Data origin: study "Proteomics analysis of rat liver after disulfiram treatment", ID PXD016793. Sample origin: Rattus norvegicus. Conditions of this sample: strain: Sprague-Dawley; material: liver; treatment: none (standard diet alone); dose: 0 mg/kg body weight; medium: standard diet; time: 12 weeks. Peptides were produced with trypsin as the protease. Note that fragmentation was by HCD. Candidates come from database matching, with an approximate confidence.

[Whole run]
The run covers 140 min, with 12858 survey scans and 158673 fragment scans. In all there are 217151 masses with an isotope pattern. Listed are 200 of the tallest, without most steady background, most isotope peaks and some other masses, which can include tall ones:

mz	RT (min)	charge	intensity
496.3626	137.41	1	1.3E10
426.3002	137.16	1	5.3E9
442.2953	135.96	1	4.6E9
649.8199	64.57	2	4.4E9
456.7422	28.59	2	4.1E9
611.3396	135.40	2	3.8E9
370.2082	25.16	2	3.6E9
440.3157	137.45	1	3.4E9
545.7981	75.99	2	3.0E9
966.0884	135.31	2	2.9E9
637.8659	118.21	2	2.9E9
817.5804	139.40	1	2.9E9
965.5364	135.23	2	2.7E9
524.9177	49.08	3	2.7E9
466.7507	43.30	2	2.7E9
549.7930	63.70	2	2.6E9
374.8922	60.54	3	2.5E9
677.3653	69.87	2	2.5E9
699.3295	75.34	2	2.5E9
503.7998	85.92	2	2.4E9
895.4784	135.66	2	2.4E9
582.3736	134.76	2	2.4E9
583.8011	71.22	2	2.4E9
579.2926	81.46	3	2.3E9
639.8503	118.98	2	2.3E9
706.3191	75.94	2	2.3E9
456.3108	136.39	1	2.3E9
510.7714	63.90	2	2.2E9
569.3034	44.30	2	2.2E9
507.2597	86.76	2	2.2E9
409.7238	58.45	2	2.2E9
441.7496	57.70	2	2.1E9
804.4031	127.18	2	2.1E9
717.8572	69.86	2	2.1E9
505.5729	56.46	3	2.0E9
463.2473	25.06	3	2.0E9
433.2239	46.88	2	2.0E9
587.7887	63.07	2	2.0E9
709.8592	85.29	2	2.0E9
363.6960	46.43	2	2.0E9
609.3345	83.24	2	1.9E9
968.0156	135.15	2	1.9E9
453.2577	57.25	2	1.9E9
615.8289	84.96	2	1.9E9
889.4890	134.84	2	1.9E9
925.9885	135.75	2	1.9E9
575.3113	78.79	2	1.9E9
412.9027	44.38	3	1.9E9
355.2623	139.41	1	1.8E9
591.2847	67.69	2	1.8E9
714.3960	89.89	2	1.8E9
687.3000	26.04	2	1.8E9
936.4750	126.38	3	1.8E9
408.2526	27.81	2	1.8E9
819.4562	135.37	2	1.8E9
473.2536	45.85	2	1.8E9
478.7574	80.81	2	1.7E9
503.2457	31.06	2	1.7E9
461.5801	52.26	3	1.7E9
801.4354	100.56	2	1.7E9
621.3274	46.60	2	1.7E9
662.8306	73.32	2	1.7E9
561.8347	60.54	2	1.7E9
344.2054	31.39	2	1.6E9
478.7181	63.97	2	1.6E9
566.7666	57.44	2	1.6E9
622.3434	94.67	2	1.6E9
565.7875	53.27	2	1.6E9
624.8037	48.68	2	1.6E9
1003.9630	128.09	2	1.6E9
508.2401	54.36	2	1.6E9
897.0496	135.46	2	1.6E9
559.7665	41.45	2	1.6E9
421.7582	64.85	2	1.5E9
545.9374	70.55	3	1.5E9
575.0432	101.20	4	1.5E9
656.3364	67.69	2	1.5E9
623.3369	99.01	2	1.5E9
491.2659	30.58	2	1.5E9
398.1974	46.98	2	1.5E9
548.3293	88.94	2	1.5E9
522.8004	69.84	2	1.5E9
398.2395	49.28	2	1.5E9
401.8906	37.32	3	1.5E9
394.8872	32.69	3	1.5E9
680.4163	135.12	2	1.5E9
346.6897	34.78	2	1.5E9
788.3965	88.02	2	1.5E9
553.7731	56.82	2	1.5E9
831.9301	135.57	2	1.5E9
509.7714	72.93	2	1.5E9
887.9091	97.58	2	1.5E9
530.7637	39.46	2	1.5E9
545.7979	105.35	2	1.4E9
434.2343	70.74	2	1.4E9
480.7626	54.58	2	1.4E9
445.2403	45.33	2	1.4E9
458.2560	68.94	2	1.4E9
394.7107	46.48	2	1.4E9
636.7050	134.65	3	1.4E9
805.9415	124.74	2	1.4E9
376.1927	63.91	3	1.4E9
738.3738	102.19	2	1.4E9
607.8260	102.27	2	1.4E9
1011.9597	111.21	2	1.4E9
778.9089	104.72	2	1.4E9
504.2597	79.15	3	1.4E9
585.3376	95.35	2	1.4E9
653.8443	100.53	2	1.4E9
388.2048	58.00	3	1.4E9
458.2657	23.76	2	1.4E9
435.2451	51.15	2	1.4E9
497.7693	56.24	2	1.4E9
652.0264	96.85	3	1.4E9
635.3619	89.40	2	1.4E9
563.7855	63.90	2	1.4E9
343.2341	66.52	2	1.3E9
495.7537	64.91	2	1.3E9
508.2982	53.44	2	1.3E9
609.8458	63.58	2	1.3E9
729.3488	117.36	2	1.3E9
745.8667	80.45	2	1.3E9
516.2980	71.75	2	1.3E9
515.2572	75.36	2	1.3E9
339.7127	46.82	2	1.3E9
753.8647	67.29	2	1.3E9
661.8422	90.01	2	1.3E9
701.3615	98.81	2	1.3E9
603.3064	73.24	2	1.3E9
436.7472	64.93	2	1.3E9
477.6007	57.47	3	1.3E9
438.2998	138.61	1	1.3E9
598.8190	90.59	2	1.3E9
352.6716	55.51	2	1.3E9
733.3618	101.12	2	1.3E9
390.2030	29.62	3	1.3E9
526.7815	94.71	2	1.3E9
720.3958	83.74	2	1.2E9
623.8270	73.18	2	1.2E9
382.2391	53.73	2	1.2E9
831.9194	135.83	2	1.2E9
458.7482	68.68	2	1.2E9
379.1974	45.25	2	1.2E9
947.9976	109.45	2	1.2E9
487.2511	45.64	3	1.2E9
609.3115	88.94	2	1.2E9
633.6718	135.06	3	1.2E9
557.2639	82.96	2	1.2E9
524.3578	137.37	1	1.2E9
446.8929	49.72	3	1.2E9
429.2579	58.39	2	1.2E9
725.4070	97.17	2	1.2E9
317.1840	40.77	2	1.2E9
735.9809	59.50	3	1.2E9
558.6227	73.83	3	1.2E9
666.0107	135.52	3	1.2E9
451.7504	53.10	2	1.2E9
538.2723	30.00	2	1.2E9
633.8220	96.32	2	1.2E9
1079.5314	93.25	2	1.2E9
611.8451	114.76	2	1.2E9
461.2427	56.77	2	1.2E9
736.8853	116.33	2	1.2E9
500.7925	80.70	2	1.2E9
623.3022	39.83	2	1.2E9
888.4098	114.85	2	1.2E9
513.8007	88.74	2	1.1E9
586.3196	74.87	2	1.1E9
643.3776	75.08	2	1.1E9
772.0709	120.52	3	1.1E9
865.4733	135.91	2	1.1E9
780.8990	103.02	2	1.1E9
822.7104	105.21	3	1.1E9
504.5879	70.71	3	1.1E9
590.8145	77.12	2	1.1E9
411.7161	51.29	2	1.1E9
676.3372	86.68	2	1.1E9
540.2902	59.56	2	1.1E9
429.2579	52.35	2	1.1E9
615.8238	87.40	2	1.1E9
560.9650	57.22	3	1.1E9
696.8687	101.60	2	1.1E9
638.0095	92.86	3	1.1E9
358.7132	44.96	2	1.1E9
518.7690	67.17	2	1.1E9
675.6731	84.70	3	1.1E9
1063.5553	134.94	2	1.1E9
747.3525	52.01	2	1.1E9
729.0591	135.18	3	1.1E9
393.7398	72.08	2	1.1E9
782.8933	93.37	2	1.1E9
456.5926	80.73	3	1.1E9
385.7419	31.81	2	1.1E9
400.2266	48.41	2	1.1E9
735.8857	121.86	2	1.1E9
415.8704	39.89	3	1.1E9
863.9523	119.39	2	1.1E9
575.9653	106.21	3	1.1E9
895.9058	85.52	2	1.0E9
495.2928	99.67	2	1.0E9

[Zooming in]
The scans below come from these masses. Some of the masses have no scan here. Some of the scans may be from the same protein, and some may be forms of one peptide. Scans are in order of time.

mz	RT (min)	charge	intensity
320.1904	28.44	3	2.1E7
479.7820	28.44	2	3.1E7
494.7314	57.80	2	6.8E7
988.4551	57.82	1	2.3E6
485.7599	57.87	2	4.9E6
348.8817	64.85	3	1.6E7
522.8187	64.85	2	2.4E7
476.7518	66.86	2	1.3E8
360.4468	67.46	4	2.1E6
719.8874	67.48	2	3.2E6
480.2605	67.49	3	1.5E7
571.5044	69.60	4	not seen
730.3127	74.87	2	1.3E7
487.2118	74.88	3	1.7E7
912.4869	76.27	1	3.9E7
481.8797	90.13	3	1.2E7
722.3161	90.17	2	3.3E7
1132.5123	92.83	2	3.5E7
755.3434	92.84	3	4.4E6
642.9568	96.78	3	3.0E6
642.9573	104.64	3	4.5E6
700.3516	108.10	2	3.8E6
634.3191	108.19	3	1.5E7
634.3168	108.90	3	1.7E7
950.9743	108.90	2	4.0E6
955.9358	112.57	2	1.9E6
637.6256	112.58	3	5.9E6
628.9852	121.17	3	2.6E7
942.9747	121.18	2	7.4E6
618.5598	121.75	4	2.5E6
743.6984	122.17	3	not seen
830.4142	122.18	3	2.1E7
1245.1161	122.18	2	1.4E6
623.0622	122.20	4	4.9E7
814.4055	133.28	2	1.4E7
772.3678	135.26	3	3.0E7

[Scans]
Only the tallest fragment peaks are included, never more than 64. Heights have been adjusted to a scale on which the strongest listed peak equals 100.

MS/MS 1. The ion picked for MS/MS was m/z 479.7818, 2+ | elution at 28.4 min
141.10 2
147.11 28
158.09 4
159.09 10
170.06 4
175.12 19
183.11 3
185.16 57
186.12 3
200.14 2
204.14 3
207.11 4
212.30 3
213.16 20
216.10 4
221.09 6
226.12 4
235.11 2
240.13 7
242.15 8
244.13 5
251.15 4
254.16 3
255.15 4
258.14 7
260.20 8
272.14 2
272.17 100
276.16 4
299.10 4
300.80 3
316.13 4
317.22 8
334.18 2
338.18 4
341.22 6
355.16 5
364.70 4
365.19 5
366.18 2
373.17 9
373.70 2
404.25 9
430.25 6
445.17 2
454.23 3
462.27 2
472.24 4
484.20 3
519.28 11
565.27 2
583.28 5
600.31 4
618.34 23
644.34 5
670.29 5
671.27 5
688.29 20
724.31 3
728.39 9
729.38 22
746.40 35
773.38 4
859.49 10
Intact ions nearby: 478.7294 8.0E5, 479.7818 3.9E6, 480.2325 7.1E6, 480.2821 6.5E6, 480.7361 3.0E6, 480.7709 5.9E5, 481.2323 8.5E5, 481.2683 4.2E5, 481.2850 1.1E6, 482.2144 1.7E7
Proposed peptide: VLQVDKEK
Confidence in the match: 99%
From: L-gulonolactone oxidase (Gulo, P10867)
Identified fragments: y1 147.11 | a2 185.16 | b2 213.16 | int(LQ) 242.15 | int(DK) 244.13 | y2-H2O 258.14 | y2 276.16 | b3 341.22 | int(DKE-H2O) 355.16 | y6-H2O(2+) 364.70 | y6-NH3(2+) 365.19 | int(DKE) 373.17 | y6(2+) 373.70 | y3 404.25 | y7(2+) 430.25 | int(VDKE) 472.24 | y4 519.28 | y5 618.34 | y6-H2O 728.39 | y6-NH3 729.38 | y6 746.40 | y7 859.49

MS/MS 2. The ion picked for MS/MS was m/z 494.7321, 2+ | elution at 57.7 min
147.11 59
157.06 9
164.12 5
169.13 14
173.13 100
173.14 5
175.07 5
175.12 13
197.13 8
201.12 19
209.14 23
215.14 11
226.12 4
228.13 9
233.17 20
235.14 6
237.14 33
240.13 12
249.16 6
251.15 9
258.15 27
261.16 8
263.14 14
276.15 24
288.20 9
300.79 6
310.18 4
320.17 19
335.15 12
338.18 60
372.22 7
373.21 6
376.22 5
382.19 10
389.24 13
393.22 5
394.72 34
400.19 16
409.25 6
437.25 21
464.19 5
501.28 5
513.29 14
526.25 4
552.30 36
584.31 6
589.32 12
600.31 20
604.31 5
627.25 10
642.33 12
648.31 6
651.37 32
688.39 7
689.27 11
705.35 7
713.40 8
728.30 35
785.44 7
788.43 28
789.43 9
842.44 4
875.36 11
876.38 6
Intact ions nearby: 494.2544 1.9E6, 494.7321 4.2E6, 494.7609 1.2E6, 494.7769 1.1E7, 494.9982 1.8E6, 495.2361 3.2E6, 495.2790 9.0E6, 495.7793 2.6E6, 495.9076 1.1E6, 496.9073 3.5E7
Proposed peptide: IFTYEC[Carbamidomethyl]R
Confidence in the match: 90%
From: L-gulonolactone oxidase (Gulo, P10867)
Identified fragments: y1 175.12 | a2 233.17 | b2 261.16 | y2 335.15 | y3 464.19 | y4 627.25 | y5 728.30 | y6 875.36
Looks chimeric with: SLHVYLEK (2+), giving y1 147.11 | b2 201.12 | y2 276.15 | b3 338.18 | y3 389.24 | b4 437.25 | y4 552.30 | b5 600.31 | y5 651.37 | b6 713.40 | y6 788.43 | b7 842.44

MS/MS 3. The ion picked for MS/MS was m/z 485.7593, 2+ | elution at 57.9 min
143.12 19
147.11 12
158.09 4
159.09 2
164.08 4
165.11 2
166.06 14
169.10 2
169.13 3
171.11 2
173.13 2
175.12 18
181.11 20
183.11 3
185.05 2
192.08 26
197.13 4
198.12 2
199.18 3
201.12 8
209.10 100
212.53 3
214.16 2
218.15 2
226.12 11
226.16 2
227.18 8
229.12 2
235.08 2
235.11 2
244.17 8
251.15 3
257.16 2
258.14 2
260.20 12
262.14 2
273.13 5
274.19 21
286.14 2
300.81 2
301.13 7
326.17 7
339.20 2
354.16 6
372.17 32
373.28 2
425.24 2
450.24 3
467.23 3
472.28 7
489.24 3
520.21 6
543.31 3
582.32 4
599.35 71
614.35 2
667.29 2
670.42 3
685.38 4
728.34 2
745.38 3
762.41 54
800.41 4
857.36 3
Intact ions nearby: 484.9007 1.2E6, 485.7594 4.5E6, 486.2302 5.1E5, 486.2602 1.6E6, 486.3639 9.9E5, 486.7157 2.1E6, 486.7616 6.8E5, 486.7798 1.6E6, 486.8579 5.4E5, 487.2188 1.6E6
Proposed peptide: AHYPVEVR
Confidence in the match: 98%
From: L-gulonolactone oxidase (Gulo, P10867)
Identified fragments: y1-NH3 158.09 | int(PV-CO) 169.13 | y1 175.12 | a2 181.11 | int(PV) 197.13 | int(VE-CO) 201.12 | b2 209.10 | int(VE) 229.12 | y2-NH3 257.16 | int(HY-CO) 273.13 | y2 274.19 | int(HY) 301.13 | int(PVE) 326.17 | b3-H2O 354.16 | b3 372.17 | int(PVEV) 425.24 | y7(2+) 450.24 | int(YPVE) 489.24 | y5-NH3 582.32 | y5 599.35 | y6-NH3 745.38 | y6 762.41

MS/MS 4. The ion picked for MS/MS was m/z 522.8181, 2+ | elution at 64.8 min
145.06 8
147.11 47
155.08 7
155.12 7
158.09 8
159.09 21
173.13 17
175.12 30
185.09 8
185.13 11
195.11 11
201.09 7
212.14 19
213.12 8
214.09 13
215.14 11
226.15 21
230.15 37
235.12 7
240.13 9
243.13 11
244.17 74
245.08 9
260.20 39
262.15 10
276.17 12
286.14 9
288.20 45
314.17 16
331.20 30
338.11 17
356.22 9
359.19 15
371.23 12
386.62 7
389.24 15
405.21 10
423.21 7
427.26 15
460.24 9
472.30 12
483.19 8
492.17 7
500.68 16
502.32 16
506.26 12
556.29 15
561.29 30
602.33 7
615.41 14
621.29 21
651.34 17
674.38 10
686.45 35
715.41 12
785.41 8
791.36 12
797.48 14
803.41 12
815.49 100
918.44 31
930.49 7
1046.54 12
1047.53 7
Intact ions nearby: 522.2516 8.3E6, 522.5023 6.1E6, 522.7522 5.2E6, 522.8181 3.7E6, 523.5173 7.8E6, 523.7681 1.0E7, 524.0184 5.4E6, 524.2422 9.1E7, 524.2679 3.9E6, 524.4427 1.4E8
Proposed peptide: TKEALLELK
Confidence in the match: 99%
From: L-gulonolactone oxidase (Gulo, P10867)
Identified fragments: y1 147.11 | b2-H2O 212.14 | b2-NH3 213.12 | b2 230.15 | y2 260.20 | int(EAL) 314.17 | a3 331.20 | int(LLE) 356.22 | b3 359.19 | y3-H2O 371.23 | y3 389.24 | int(EALL) 427.26 | y8(2+) 472.30 | y4 502.32 | y5 615.41 | y6 686.45 | y7-H2O 797.48 | y7 815.49
Looks chimeric with: GGSGSHNWGTVKDELTESPK (4+), giving y2 244.17 | y4 460.24 | b6 483.19 | y5 561.29 | y6 674.38 | y8 918.44 | y9 1046.54

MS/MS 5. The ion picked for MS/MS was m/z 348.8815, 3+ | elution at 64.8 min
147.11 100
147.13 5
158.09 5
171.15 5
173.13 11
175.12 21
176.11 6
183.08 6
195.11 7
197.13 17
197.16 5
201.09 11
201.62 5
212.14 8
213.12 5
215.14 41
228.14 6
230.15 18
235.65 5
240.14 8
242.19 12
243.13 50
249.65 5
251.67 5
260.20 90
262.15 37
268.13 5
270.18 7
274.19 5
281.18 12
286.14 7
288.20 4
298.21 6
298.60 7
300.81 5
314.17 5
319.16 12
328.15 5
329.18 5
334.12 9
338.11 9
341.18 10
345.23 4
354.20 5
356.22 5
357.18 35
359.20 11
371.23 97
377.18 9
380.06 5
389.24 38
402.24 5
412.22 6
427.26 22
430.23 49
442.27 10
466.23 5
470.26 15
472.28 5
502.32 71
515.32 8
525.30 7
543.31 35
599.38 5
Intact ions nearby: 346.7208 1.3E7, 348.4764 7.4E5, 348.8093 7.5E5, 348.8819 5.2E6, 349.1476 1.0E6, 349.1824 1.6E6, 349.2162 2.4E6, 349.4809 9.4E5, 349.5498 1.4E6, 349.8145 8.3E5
The same neutral mass as scan 4, in a different charge state and at about the same time. Shared peaks include that scan's b2, b3, y1, y2, y3 and y4.
Proposed peptide: TKEALLELK
Confidence in the match: 99%
From: L-gulonolactone oxidase (Gulo, P10867)
Identified fragments: y1 147.11 | int(EA-H2O) 183.08 | int(EA) 201.09 | b2-H2O 212.14 | b2-NH3 213.12 | int(LE-CO) 215.14 | b2 230.15 | y2-H2O 242.19 | int(LE) 243.13 | y4(2+) 251.67 | y2 260.20 | int(ALL) 298.21 | int(EAL) 314.17 | int(KEA) 329.18 | b3-H2O 341.18 | int(LLE) 356.22 | b3 359.20 | y3-H2O 371.23 | y3 389.24 | b4-H2O 412.22 | int(EALL) 427.26 | b4 430.23 | int(KEAL) 442.27 | y4 502.32 | a5 515.32 | b5-H2O 525.30 | b5 543.31

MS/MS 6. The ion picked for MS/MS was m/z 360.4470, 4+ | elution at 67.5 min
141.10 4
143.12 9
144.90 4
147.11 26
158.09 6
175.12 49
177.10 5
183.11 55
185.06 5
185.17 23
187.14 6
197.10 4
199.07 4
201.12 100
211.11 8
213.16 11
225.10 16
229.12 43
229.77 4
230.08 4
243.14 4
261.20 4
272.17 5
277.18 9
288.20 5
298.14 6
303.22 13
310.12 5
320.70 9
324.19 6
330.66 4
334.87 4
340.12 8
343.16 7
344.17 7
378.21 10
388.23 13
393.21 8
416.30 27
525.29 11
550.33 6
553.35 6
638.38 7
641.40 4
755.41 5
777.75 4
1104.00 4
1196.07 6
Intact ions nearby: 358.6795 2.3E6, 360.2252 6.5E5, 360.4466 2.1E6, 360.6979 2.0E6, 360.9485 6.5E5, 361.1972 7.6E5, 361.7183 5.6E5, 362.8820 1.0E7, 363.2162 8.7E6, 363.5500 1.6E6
Proposed peptide: EVLDNLDSHLKR
Confidence in the match: 99%
From: L-gulonolactone oxidase (Gulo, P10867)
Identified fragments: y1-NH3 158.09 | y1 175.12 | int(VL-CO) 185.17 | int(SH-CO) 197.10 | a2 201.12 | b2-H2O 211.11 | int(VL) 213.16 | int(SH) 225.10 | b2 229.12 | int(DN) 230.08 | y4(2+) 277.18 | y2 303.22 | y5(2+) 320.70 | b3-H2O 324.19 | int(DSH) 340.12 | int(LDN) 343.16 | y6(2+) 378.21 | y3 416.30 | y4 553.35 | y6 755.41

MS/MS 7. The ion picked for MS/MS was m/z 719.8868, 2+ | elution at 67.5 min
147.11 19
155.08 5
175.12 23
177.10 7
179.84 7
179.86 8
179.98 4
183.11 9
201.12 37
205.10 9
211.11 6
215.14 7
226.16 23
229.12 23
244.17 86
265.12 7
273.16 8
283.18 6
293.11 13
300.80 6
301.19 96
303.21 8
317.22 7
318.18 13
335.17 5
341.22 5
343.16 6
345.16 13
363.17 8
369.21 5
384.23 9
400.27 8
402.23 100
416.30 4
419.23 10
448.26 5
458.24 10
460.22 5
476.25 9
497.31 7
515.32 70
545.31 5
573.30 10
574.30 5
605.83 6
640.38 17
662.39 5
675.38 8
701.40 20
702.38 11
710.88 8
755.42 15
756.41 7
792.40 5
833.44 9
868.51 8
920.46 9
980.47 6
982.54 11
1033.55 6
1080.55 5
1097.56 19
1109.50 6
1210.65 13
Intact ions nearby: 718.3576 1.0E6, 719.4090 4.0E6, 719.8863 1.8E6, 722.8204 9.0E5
Same neutral mass as scan 6, in a different charge state and at about the same time. Recurring here: that scan's b2, y1, y2, y3 and y6.
Proposed peptide: EVLDNLDSHLKR
Confidence in the match: 99%
From: L-gulonolactone oxidase (Gulo, P10867)
Identified fragments: y1 175.12 | a2 201.12 | b2-H2O 211.11 | b2 229.12 | y2 303.21 | int(LDN) 343.16 | y6-H2O(2+) 369.21 | y3 416.30 | y10(2+) 605.83 | y5 640.38 | precursor-H2O(2+) 710.88 | y6 755.42 | y7 868.51 | y8 982.54 | y9-NH3 1080.55 | y9 1097.56 | y10 1210.65
Looks chimeric with: EYLLQYNDPKR (2+), giving b2 293.11 | y3 400.27 | y6 792.40 | y7 920.46 | y8 1033.55

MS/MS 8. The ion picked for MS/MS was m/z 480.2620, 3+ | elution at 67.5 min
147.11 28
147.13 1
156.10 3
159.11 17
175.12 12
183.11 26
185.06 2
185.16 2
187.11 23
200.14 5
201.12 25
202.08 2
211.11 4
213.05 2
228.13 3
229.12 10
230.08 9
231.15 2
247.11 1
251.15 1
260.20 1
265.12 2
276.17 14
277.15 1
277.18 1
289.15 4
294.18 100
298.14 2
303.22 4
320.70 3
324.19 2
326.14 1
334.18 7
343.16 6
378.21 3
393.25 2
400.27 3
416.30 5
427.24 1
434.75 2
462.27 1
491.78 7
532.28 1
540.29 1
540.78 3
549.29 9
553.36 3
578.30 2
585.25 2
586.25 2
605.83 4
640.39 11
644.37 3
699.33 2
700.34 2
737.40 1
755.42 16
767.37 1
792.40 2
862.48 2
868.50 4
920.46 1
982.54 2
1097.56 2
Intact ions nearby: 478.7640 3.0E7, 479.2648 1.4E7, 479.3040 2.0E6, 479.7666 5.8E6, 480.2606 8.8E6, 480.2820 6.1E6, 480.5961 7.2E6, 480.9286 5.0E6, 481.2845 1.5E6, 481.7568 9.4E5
The same neutral mass as scan 7, in a different charge state and at about the same time. The peaks in common include scan 7's y2, y3, y5, y6, y7, y8, y9 and y10(2+).
Proposed peptide: EVLDNLDSHLKR
Confidence in the match: 99%
From: L-gulonolactone oxidase (Gulo, P10867)
Identified fragments: y1 175.12 | y3-NH3(2+) 200.14 | a2 201.12 | b2-H2O 211.11 | b2 229.12 | y4(2+) 277.18 | y2 303.22 | y5(2+) 320.70 | b3-H2O 324.19 | int(LDN) 343.16 | y6(2+) 378.21 | y3 416.30 | y7(2+) 434.75 | y8(2+) 491.78 | y9-H2O(2+) 540.29 | y9-NH3(2+) 540.78 | y9(2+) 549.29 | y4 553.36 | y10(2+) 605.83 | y5 640.39 | y6-H2O 737.40 | y6 755.42 | y7 868.50 | y8 982.54 | y9 1097.56

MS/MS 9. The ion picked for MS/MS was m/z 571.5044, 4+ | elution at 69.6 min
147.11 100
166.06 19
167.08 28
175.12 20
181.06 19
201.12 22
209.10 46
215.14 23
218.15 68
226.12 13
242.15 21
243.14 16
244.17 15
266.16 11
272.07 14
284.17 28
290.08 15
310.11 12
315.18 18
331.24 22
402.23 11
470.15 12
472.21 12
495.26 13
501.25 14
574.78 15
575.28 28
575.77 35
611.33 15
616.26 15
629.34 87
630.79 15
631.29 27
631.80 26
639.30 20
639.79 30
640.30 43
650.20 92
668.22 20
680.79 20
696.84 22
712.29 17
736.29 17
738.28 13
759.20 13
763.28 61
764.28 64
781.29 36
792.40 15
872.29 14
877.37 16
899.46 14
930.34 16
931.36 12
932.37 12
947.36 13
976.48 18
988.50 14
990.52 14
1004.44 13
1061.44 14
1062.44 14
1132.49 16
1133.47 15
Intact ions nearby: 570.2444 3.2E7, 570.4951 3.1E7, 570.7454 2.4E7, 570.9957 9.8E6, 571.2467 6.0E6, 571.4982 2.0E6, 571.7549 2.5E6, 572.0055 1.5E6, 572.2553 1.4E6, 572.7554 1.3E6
Proposed peptide: AHNC[Carbamidomethyl]TQKDFEEMYPTFHK
Confidence in the match: 90%
From: L-gulonolactone oxidase (Gulo, P10867)
Identified fragments: y1 147.11 | b2 209.10 | y2-H2O 266.16 | y2 284.17 | y5(2+) 315.18 | y5-H2O 611.33 | b10(2+) 616.26 | y5 629.34 | b11(2+) 680.79 | b6 712.29 | y6 792.40

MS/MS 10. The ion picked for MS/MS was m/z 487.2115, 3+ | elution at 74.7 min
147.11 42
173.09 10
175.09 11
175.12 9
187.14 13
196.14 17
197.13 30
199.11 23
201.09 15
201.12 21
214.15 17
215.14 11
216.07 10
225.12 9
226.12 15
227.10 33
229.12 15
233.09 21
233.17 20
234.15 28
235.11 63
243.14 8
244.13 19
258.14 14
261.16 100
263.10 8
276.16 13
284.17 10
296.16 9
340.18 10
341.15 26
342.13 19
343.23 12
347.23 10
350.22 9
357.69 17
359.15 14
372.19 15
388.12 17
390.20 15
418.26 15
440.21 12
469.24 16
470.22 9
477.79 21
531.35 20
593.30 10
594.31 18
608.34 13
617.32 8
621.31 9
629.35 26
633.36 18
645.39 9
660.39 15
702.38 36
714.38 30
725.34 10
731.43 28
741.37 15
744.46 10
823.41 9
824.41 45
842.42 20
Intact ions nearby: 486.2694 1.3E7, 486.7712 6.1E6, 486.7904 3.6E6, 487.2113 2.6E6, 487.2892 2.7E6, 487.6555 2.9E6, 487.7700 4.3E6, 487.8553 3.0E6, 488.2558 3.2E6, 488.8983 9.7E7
Against scan 9, this peptide measures about 823.38 Da lighter. The peaks in common include that scan's y1, y2 and y5.
Proposed peptide: DFEEM[Oxidation]YPTFHK
Confidence in the match: 90%
From: L-gulonolactone oxidase (Gulo, P10867)
Identified fragments: y1 147.11 | a2 235.11 | b2 263.10 | y2 284.17 | y7(2+) 470.22 | y5 629.35

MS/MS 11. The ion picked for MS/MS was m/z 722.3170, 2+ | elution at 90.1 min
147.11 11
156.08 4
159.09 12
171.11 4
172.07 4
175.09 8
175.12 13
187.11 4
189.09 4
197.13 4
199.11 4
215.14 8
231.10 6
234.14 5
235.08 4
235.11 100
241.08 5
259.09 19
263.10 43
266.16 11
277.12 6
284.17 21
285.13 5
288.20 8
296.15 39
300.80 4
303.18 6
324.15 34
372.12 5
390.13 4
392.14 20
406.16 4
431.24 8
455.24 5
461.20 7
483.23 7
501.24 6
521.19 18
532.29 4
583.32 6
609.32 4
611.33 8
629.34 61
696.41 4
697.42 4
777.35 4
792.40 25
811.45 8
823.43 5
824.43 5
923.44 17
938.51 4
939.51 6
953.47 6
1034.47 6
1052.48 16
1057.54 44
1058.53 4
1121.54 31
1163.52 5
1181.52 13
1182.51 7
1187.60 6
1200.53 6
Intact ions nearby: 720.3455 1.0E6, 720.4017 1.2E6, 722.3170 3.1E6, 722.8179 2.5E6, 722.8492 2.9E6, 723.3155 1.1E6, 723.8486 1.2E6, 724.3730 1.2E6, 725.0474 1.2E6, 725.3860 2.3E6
Relative to scan 10, the neutral mass is about 15.99 Da lighter. Recurring here: scan 10's b2, y1, y2 and y5.
Proposed peptide: DFEEMYPTFHK
Confidence in the match: 99%
From: L-gulonolactone oxidase (Gulo, P10867)
Identified fragments: y1 147.11 | int(PT-CO) 171.11 | int(PT) 199.11 | int(EE-CO) 231.10 | a2 235.11 | int(EE-H2O) 241.08 | int(EE) 259.09 | b2 263.10 | y2-H2O 266.16 | int(FE) 277.12 | y2 284.17 | int(FH) 285.13 | int(EEM-H2O) 372.12 | int(EEM) 390.13 | b3 392.14 | y3 431.24 | int(PTFH) 483.23 | b4 521.19 | y4 532.29 | y5-H2O 611.33 | y5 629.34 | y6 792.40 | y7 923.44 | y8-H2O 1034.47 | y8 1052.48 | y9-H2O 1163.52 | y9 1181.52

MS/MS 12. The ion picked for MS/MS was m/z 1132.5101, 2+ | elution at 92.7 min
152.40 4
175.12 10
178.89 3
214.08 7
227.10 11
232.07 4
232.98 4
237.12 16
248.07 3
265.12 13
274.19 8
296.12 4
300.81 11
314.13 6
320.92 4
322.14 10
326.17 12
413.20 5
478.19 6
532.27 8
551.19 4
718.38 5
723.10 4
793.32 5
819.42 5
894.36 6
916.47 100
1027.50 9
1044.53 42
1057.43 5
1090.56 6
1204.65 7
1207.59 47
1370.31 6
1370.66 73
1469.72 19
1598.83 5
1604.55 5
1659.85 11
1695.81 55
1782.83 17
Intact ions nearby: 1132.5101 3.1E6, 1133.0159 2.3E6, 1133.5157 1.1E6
Proposed peptide: TYGC[Carbamidomethyl]SPEVYYQPTSVEEVR
Confidence in the match: 99%
From: L-gulonolactone oxidase (Gulo, P10867)
Identified fragments: y1 175.12 | int(PE) 227.10 | a2 237.12 | b2 265.12 | y2 274.19 | int(SPE-H2O) 296.12 | int(SPE) 314.13 | b3 322.14 | int(PEV) 326.17 | int(SPEV) 413.20 | y4 532.27 | b5-H2O 551.19 | y6 718.38 | y7 819.42 | b8 894.36 | y8 916.47 | y9-NH3 1027.50 | y9 1044.53 | b9 1057.43 | y10 1207.59 | y11 1370.66 | y12 1469.72 | y14 1695.81 | y15 1782.83

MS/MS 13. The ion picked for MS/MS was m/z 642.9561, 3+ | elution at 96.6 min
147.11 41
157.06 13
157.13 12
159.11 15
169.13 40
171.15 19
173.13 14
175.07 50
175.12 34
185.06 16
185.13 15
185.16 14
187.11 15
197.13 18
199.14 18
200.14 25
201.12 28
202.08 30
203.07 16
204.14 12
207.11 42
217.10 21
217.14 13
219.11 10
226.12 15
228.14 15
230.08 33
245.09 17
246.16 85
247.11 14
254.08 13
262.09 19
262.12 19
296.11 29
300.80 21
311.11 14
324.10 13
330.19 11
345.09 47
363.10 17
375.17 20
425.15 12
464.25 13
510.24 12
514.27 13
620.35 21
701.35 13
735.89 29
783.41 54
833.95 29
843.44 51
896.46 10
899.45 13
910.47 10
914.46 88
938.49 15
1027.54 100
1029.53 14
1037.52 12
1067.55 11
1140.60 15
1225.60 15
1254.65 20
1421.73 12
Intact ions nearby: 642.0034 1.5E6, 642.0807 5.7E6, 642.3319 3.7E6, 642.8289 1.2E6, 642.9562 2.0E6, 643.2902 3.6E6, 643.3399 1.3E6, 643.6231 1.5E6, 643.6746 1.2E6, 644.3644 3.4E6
Proposed peptide: DSC[Carbamidomethyl]YM[Oxidation]NIIMYRPYGK
Confidence in the match: 99%
From: L-gulonolactone oxidase (Gulo, P10867)
Identified fragments: y1 147.11 | a2 175.07 | b2-H2O 185.06 | y2-NH3 187.11 | b2 203.07 | y2 204.14 | b3-H2O 345.09 | b3 363.10 | int(M[Oxidation]NI) 375.17 | int(YM[Oxidation]N) 425.15 | y4 464.25 | y8(2+) 514.27 | y5 620.35 | y11(2+) 701.35 | y6 783.41 | y7 914.46 | y8 1027.54 | y9 1140.60 | y10 1254.65

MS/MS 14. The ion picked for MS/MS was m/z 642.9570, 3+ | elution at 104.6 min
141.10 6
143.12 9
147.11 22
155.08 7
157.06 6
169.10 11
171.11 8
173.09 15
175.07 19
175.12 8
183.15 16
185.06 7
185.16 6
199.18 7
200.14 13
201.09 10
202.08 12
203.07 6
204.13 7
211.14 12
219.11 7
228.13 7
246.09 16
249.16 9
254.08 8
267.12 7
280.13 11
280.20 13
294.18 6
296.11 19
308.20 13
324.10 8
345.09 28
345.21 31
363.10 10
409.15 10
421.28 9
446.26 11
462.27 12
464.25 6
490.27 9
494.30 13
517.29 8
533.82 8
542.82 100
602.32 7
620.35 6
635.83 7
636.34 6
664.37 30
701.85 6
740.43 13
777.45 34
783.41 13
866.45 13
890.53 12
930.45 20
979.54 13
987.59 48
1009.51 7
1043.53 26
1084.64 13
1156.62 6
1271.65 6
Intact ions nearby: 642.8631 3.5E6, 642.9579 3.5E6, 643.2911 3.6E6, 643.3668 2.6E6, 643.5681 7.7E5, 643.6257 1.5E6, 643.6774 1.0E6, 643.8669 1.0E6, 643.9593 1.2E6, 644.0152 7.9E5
The same precursor as scan 13, but 8 min later. A modification may sit on another residue here, which would move the fragments between the two sites. Shared peaks include scan 13's b2, b3, y1, y2, y4, y5 and y6.
Proposed peptide: DSC[Carbamidomethyl]YMNIIM[Oxidation]YRPYGK
Confidence in the match: 99%
From: L-gulonolactone oxidase (Gulo, P10867)
Identified fragments: y1 147.11 | a2 175.07 | b2-H2O 185.06 | b2 203.07 | y2 204.13 | b3-H2O 345.09 | b3 363.10 | int(YMN) 409.15 | y4 464.25 | y5 620.35 | y10(2+) 635.83 | y6 783.41 | y7-CH4SO 866.45 | y7 930.45 | y8-CH4SO 979.54 | y8 1043.53 | y9 1156.62
Looks chimeric with: EAPPIIFATPTK (2+), giving b2 201.09 | y3 345.21 | y4 446.26 | y6 664.37 | y7 777.45 | y8 890.53 | y9 987.59 | y10 1084.64

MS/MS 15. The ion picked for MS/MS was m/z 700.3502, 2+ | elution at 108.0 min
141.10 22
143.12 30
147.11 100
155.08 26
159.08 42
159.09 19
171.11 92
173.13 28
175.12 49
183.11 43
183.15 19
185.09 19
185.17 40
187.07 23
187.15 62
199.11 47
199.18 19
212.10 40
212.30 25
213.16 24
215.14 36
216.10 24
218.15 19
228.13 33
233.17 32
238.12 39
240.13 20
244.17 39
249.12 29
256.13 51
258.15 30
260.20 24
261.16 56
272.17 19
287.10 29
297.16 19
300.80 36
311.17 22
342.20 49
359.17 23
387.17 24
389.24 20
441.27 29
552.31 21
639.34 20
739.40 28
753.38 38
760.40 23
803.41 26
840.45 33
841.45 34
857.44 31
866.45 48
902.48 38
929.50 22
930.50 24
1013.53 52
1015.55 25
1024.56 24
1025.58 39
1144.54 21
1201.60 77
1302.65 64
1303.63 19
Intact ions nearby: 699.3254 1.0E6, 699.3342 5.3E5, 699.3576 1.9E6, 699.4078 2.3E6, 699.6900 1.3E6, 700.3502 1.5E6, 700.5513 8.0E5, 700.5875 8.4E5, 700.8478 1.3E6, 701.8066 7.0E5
Proposed peptide: PTGMFLNSYLEK
Confidence in the match: 99%
From: L-gulonolactone oxidase (Gulo, P10867)
Identified fragments: y1 147.11 | a2 171.11 | b2 199.11 | a3 228.13 | b3-H2O 238.12 | b3 256.13 | y2-H2O 258.15 | a4 359.17 | b4 387.17 | y3 389.24 | y4 552.31 | y5 639.34 | y6 753.38 | y7 866.45 | y8 1013.53 | y10 1201.60 | y11 1302.65

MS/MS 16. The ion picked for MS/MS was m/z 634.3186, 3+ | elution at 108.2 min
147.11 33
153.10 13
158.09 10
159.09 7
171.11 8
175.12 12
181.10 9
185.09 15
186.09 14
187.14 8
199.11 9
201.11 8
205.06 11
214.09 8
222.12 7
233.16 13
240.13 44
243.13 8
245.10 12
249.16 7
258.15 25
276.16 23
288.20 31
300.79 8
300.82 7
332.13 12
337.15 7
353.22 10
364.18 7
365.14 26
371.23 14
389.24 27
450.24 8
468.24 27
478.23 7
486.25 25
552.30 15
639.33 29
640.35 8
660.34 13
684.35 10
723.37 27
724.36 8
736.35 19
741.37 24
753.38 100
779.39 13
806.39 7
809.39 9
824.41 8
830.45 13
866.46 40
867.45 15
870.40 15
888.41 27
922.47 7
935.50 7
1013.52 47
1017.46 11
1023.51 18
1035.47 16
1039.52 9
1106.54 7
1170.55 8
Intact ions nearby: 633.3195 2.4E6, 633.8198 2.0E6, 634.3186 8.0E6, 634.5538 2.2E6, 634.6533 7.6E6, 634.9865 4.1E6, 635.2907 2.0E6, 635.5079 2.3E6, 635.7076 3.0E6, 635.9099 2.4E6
Relative to scan 15, this peptide measures about 501.25 Da heavier. The peaks in common include scan 15's y1, y3, y4, y5, y6, y7 and y8. Moved by the same mass: that scan's b4 to 888.41 (b8 here).
Proposed peptide: EKLDPTGM[Oxidation]FLNSYLEK
Confidence in the match: 99%
From: L-gulonolactone oxidase (Gulo, P10867)
Identified fragments: y1 147.11 | int(PT-CO) 171.11 | int(PT-H2O) 181.10 | int(PT) 199.11 | int(GM[Oxidation]) 205.06 | b2-H2O 240.13 | int(LE) 243.13 | b2 258.15 | y2 276.16 | b3-H2O 353.22 | int(SYL) 364.18 | int(NSY) 365.14 | b3 371.23 | y3 389.24 | b4-H2O 468.24 | int(LNSY) 478.23 | b4 486.25 | y4 552.30 | y5 639.33 | b6 684.35 | b7-H2O 723.37 | b7-NH3 724.36 | y6-NH3 736.35 | b7 741.37 | y6 753.38 | b8-CH4SO 824.41 | y7 866.46 | b8-H2O 870.40 | b8 888.41 | y8 1013.52 | b9-H2O 1017.46 | b9 1035.47

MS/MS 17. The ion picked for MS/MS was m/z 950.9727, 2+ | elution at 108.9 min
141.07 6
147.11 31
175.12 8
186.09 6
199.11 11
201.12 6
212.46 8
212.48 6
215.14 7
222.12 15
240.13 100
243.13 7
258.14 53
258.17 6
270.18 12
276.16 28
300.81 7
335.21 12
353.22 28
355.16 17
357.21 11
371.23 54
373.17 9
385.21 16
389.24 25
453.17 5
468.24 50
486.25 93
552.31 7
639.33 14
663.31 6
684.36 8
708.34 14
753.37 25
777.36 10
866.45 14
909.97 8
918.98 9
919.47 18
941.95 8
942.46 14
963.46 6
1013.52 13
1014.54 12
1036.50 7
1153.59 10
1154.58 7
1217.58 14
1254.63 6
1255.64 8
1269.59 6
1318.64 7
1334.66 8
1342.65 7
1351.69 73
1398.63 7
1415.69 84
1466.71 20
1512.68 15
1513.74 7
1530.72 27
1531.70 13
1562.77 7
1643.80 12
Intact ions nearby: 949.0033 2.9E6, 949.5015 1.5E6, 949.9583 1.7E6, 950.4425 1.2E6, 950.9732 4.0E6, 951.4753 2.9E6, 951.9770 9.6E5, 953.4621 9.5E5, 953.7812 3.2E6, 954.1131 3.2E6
Same neutral mass as scan 16, in a different charge state. Recurring here: scan 16's y1, y2, y3, y4, y5, y6, y7 and y8.
Proposed peptide: EKLDPTGM[Oxidation]FLNSYLEK
Confidence in the match: 99%
From: L-gulonolactone oxidase (Gulo, P10867)
Identified fragments: y1 147.11 | int(PT) 199.11 | int(LE-CO) 215.14 | b2-H2O 240.13 | int(LE) 243.13 | b2 258.14 | y2 276.16 | b3-H2O 353.22 | int(KLD) 357.21 | b3 371.23 | y3 389.24 | b4-H2O 468.24 | b4 486.25 | y4 552.31 | y5 639.33 | b6 684.36 | y12(2+) 708.34 | y6 753.37 | y7 866.45 | precursor-CH4SO(2+) 918.98 | precursor-CH4SO(2+) M+1 919.47 | precursor-H2O(2+) 941.95 | precursor-NH3(2+) 942.46 | y8 1013.52 | y10-CH4SO 1153.59 | y10 1217.58 | y11-CH4SO 1254.63 | y11-CH4SO M+1 1255.64 | y11 1318.64 | y12-CH4SO 1351.69 | y12 1415.69 | y13-CH4SO 1466.71 | b13 1512.68 | y13 1530.72 | y14 1643.80

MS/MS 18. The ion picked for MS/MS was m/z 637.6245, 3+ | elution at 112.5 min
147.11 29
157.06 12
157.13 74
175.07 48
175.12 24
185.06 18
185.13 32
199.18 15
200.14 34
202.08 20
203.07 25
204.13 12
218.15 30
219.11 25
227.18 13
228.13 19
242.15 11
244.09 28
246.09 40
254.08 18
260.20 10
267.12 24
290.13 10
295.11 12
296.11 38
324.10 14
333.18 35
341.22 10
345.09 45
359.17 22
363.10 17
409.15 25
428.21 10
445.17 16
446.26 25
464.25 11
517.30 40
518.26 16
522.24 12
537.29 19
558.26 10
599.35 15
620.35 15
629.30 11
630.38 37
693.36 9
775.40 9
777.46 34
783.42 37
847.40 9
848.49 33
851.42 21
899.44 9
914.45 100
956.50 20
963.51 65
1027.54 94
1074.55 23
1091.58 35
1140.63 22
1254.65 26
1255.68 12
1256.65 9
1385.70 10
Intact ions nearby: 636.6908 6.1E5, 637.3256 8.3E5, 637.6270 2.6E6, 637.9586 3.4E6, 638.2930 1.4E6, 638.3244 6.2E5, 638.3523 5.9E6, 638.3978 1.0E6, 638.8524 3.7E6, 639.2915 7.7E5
Against scan 13, this peptide measures about 15.99 Da lighter. Recurring here: that scan's y1, y2, y4, y5, y6, y7, y8 and y10. Moved by the same mass, divided by the ion's charge: scan 13's y11(2+) to 693.36.
Proposed peptide: DSC[Carbamidomethyl]YMNIIMYRPYGK
Confidence in the match: 99%
From: L-gulonolactone oxidase (Gulo, P10867)
Identified fragments: y1 147.11 | a2 175.07 | b2-H2O 185.06 | b2 203.07 | y2 204.13 | int(NII) 341.22 | b3-H2O 345.09 | int(MNI) 359.17 | b3 363.10 | int(YMN) 409.15 | y4 464.25 | int(YMNI) 522.24 | y5 620.35 | y11(2+) 693.36 | y6 783.42 | y7 914.45 | y8 1027.54 | y9 1140.63 | y10 1254.65 | y11 1385.70

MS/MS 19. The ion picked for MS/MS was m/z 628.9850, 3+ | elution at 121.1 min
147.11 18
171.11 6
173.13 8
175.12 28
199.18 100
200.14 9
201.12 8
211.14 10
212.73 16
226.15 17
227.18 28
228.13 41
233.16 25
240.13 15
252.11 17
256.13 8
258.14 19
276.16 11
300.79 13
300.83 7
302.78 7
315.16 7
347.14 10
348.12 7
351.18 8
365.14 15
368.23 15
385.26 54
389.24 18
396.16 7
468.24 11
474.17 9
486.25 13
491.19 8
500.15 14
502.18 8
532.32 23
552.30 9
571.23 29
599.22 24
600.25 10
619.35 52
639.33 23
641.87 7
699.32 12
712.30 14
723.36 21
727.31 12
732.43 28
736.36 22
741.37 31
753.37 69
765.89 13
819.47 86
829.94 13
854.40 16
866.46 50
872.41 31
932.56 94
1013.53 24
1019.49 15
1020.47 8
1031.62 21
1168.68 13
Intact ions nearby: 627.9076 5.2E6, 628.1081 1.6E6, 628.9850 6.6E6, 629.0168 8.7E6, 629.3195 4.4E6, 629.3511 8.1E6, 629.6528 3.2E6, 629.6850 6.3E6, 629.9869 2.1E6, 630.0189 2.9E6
Compared with scan 17, the neutral mass is about 16.00 Da lighter. Shared peaks include that scan's y1, y2, y3, y4, y5, y6, y7 and y8.
Proposed peptide: EKLDPTGMFLNSYLEK
Confidence in the match: 99%
From: L-gulonolactone oxidase (Gulo, P10867)
Identified fragments: y1 147.11 | b2-H2O 240.13 | int(PTG) 256.13 | b2 258.14 | y2 276.16 | int(LNS) 315.16 | int(NSY-H2O) 347.14 | int(NSY) 365.14 | y3 389.24 | b4-H2O 468.24 | b4 486.25 | y4 552.30 | y5 639.33 | b7-H2O 723.36 | y6-NH3 736.36 | b7 741.37 | y6 753.37 | b8-H2O 854.40 | y7 866.46 | b8 872.41 | y8 1013.53 | b9 1019.49

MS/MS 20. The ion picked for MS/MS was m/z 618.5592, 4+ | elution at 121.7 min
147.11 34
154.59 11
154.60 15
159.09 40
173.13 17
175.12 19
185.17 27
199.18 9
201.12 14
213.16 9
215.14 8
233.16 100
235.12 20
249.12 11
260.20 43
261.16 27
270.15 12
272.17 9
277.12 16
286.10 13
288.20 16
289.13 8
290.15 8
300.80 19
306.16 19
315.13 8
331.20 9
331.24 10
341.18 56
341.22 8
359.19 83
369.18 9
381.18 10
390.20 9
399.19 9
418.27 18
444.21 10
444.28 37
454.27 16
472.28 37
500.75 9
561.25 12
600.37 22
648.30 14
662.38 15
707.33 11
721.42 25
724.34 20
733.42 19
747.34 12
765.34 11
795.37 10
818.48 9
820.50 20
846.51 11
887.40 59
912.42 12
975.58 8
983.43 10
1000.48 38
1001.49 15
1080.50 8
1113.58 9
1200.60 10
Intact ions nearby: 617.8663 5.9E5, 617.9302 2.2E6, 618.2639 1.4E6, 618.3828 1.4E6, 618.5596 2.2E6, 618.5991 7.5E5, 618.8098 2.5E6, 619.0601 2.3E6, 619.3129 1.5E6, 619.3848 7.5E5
Proposed peptide: FLWFPHTENVSIIYQD[Dehydrated]HTNK
Confidence in the match: 20%
Competing matches: FLWFPHTENVSIIYQDHT[Dehydrated]NK 10%; something else 70%
From: L-gulonolactone oxidase (Gulo, P10867), if the peptide is right
Identified fragments for the leading candidate: y1 147.11 | immonium W 159.09 | a2 233.16 | b2 261.16 | y7(2+) 444.21 | y8(2+) 500.75 | y6 724.34 | y7 887.40 | y8 1000.48 | y9 1113.58 | y10 1200.60

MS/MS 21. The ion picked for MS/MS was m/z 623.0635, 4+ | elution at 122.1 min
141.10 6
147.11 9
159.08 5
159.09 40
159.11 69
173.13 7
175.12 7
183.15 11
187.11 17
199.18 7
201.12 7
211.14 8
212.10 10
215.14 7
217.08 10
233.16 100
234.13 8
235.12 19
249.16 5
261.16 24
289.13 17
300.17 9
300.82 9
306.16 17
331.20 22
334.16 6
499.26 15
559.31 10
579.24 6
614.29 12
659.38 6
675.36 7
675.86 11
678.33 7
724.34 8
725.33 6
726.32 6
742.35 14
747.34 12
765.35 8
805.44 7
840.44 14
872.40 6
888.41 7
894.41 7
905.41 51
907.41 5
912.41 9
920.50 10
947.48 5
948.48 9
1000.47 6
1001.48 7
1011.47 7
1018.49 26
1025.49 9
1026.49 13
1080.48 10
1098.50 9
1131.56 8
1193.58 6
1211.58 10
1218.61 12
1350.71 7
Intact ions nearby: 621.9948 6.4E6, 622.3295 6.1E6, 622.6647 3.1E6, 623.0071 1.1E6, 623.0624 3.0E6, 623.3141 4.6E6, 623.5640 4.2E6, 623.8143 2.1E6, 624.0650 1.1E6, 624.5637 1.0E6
Proposed peptide: FLWFPHTENVSIIYQDHTNK
Confidence in the match: 99%
From: L-gulonolactone oxidase (Gulo, P10867)
Identified fragments: y1 147.11 | immonium W 159.09 | int(VS-CO) 159.11 | int(SI-CO) 173.13 | int(VS) 187.11 | int(SI) 201.12 | a2 233.16 | int(PH) 235.12 | b2 261.16 | int(LW) 300.17 | int(WF-CO) 306.16 | int(WF) 334.16 | y4 499.26 | y5 614.29 | y6-H2O 724.34 | y6-NH3 725.33 | y6 742.35 | y7 905.41 | y16(2+) 948.48 | y8-H2O 1000.47 | y8-NH3 1001.48 | y8 1018.49 | y9 1131.56 | y10 1218.61

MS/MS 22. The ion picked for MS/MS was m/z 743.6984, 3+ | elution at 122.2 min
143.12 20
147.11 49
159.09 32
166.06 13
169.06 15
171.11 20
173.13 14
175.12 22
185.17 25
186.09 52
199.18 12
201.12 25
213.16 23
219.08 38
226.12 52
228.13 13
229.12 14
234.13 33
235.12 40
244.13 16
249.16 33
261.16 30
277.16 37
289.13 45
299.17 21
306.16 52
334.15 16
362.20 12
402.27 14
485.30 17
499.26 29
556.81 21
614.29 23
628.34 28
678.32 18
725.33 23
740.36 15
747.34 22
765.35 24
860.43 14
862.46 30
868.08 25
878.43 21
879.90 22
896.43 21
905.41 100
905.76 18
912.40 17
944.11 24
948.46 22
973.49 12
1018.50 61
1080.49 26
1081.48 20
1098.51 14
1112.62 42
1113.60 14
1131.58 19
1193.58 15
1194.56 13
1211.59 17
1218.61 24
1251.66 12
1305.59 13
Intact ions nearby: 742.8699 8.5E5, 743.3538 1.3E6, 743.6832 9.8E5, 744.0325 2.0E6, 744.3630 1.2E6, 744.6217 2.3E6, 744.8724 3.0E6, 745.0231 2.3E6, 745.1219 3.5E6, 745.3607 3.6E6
Relative to scan 21, this peptide measures about 260.15 Da lighter. Shared peaks include that scan's y1, y4, y5, y7, y8, y9, y10 and y16(2+).
Proposed peptide: WFPHTENVSIIYQDHTNK
Confidence in the match: 99%
From: L-gulonolactone oxidase (Gulo, P10867)
Identified fragments: y1 147.11 | immonium W 159.09 | y2-NH3 244.13 | a2 306.16 | b2 334.15 | y3 362.20 | y4 499.26 | y5 614.29 | int(PHTENV) 678.32 | y7 905.41 | b7 912.40 | y16(2+) 948.46 | y8 1018.50 | b9-H2O 1080.49 | b9-NH3 1081.48 | b9 1098.51 | y9 1131.58 | b10-H2O 1193.58 | b10-NH3 1194.56 | b10 1211.59 | y10 1218.61

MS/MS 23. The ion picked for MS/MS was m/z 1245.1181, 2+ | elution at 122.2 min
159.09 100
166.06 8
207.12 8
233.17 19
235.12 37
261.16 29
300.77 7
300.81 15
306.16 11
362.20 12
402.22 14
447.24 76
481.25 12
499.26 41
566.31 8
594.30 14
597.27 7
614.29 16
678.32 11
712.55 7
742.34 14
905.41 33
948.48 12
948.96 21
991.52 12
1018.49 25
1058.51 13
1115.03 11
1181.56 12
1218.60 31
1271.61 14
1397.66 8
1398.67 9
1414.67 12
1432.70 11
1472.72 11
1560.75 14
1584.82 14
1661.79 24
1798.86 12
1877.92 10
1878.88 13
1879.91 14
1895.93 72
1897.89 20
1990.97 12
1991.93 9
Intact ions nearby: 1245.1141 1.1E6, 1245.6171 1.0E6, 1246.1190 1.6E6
The same neutral mass as scan 21, in a different charge state and at about the same time. Recurring here: scan 21's b2, y4, y5, y6, y7, y8, y10 and y16(2+).
Proposed peptide: FLWFPHTENVSIIYQDHTNK
Confidence in the match: 99%
From: L-gulonolactone oxidase (Gulo, P10867)
Identified fragments: immonium W 159.09 | int(PH-CO) 207.12 | a2 233.17 | int(PH) 235.12 | b2 261.16 | y3 362.20 | b3 447.24 | y4-H2O 481.25 | y4 499.26 | a4 566.31 | b4 594.30 | y5-NH3 597.27 | y5 614.29 | int(PHTENV) 678.32 | y6 742.34 | y7 905.41 | y16(2+) 948.48 | y8 1018.49 | b8 1058.51 | b18(2+) 1115.03 | y10 1218.60 | b10 1271.61 | y12-NH3 1414.67 | y13 1560.75 | b13 1584.82 | y14 1661.79 | y15 1798.86 | y16-H2O 1877.92 | y16-NH3 1878.88 | y16 1895.93 | b16 1990.97

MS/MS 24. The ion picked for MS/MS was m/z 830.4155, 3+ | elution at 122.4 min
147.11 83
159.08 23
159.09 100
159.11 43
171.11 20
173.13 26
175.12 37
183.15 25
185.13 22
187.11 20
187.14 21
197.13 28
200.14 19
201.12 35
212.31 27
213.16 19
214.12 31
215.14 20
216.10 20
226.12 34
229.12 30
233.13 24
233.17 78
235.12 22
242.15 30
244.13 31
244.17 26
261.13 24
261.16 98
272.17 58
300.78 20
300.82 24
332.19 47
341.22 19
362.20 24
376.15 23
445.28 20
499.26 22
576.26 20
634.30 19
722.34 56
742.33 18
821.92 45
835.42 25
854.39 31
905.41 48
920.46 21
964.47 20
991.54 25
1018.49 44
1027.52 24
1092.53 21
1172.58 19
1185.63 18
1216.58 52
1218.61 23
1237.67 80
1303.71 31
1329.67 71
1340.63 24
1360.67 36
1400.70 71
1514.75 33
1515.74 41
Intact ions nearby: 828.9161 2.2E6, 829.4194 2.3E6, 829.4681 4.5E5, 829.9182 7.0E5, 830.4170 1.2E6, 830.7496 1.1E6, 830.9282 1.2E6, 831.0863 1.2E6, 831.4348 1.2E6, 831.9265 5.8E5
The same neutral mass as scan 21, in a different charge state and at about the same time. The peaks in common include scan 21's b2, y1, y4, y6, y7, y8 and y10.
Proposed peptide: FLWFPHTENVSIIYQDHTNK
Confidence in the match: 90%
From: L-gulonolactone oxidase (Gulo, P10867)
Identified fragments: y1 147.11 | immonium W 159.09 | a2 233.17 | y2-NH3 244.13 | b2 261.16 | y3 362.20 | y4 499.26 | y6 742.33 | y7 905.41 | y8 1018.49 | y10 1218.61 | b11-H2O 1340.63

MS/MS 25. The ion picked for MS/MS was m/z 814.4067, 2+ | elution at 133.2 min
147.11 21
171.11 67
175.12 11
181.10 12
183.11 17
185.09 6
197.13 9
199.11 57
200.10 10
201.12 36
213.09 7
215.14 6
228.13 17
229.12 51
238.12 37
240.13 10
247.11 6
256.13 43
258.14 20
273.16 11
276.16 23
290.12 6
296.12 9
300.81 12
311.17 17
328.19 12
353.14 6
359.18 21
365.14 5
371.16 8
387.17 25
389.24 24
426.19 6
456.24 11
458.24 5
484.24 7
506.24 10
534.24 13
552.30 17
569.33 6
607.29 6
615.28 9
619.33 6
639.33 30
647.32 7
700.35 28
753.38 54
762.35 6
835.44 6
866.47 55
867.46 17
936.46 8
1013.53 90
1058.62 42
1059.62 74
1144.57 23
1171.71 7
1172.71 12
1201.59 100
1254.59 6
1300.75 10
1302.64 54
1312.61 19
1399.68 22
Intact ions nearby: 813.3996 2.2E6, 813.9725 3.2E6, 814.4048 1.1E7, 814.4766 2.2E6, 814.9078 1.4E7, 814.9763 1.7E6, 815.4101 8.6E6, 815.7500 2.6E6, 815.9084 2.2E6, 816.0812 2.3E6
Relative to scan 15, the neutral mass is about 228.11 Da heavier. Shared peaks include that scan's y3, y4, y5, y6, y7, y8, y10 and y11. Shifted by that mass: that scan's b3 to 484.24 (b5 here), b4 to 615.28 (b6 here).
Proposed peptide: LDPTGMFLNSYLEK
Confidence in the match: 99%
From: L-gulonolactone oxidase (Gulo, P10867)
Identified fragments: y1 147.11 | int(PT-CO) 171.11 | int(PT-H2O) 181.10 | int(DP-CO) 185.09 | int(PT) 199.11 | a2 201.12 | int(DP) 213.09 | int(LN) 228.13 | b2 229.12 | int(PTG-H2O) 238.12 | int(PTG) 256.13 | y2-H2O 258.14 | y2 276.16 | int(TGM) 290.12 | int(DPTG) 371.16 | y3 389.24 | b5 484.24 | int(MFLN) 506.24 | int(PTGMF) 534.24 | y4 552.30 | b6 615.28 | y5 639.33 | y12(2+) 700.35 | y6 753.38 | b7 762.35 | y7 866.47 | y8 1013.53 | y9 1144.57 | y10 1201.59 | y11 1302.64 | y12 1399.68
Looks chimeric with: DLVQLPVVTSSTIVR (2+), giving y1 175.12 | b3 328.19 | b4 456.24 | b5 569.33 | y10 1058.62 | y11 1171.71

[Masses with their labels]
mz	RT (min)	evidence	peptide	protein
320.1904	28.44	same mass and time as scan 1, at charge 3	VLQVDKEK	Gulo
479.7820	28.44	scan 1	VLQVDKEK	Gulo
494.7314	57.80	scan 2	IFTYEC[Carbamidomethyl]R	Gulo
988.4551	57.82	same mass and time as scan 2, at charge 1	IFTYEC[Carbamidomethyl]R	Gulo
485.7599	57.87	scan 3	AHYPVEVR	Gulo
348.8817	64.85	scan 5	TKEALLELK	Gulo
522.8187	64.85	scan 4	TKEALLELK	Gulo
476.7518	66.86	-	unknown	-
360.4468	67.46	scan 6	EVLDNLDSHLKR	Gulo
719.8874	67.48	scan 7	EVLDNLDSHLKR	Gulo
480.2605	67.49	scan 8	EVLDNLDSHLKR	Gulo
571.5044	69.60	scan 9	AHNC[Carbamidomethyl]TQKDFEEMYPTFHK	Gulo
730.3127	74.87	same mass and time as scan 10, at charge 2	DFEEM[Oxidation]YPTFHK	Gulo
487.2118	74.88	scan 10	DFEEM[Oxidation]YPTFHK	Gulo
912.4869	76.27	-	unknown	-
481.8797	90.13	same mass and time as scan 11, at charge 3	DFEEMYPTFHK	Gulo
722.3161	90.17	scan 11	DFEEMYPTFHK	Gulo
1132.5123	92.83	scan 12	TYGC[Carbamidomethyl]SPEVYYQPTSVEEVR	Gulo
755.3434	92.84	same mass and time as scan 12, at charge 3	TYGC[Carbamidomethyl]SPEVYYQPTSVEEVR	Gulo
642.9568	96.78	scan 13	DSC[Carbamidomethyl]YM[Oxidation]NIIMYRPYGK	Gulo
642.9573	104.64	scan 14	DSC[Carbamidomethyl]YMNIIM[Oxidation]YRPYGK	Gulo
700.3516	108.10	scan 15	PTGMFLNSYLEK	Gulo
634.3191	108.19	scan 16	EKLDPTGM[Oxidation]FLNSYLEK	Gulo
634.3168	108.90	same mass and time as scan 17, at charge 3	EKLDPTGM[Oxidation]FLNSYLEK	Gulo
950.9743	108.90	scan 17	EKLDPTGM[Oxidation]FLNSYLEK	Gulo
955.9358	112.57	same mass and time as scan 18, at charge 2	DSC[Carbamidomethyl]YMNIIMYRPYGK	Gulo
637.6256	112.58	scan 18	DSC[Carbamidomethyl]YMNIIMYRPYGK	Gulo
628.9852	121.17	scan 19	EKLDPTGMFLNSYLEK	Gulo
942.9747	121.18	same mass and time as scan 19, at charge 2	EKLDPTGMFLNSYLEK	Gulo
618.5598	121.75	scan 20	FLWFPHTENVSIIYQD[Dehydrated]HTNK (only a guess)	Gulo, if the peptide is right
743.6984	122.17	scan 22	WFPHTENVSIIYQDHTNK	Gulo
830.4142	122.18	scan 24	FLWFPHTENVSIIYQDHTNK	Gulo
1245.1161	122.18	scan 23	FLWFPHTENVSIIYQDHTNK	Gulo
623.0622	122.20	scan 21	FLWFPHTENVSIIYQDHTNK	Gulo
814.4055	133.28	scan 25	LDPTGMFLNSYLEK	Gulo
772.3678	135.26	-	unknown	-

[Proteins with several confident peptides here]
- Scans 1, 2, 3, 4, 5, 6, 7, 8, 9, 10, 11, 12, 13, 14, 15, 16, 17, 18, 19, 21, 22, 23, 24 and 25: 14 peptides of L-gulonolactone oxidase (Gulo, P10867). These scans cover residues 16-34, 75-82, 201-212, 218-237, 295-301, 316-324, 335-342, 358-372, 399-416 and 422-437 of its 440 residues. Scan 20 may belong here too.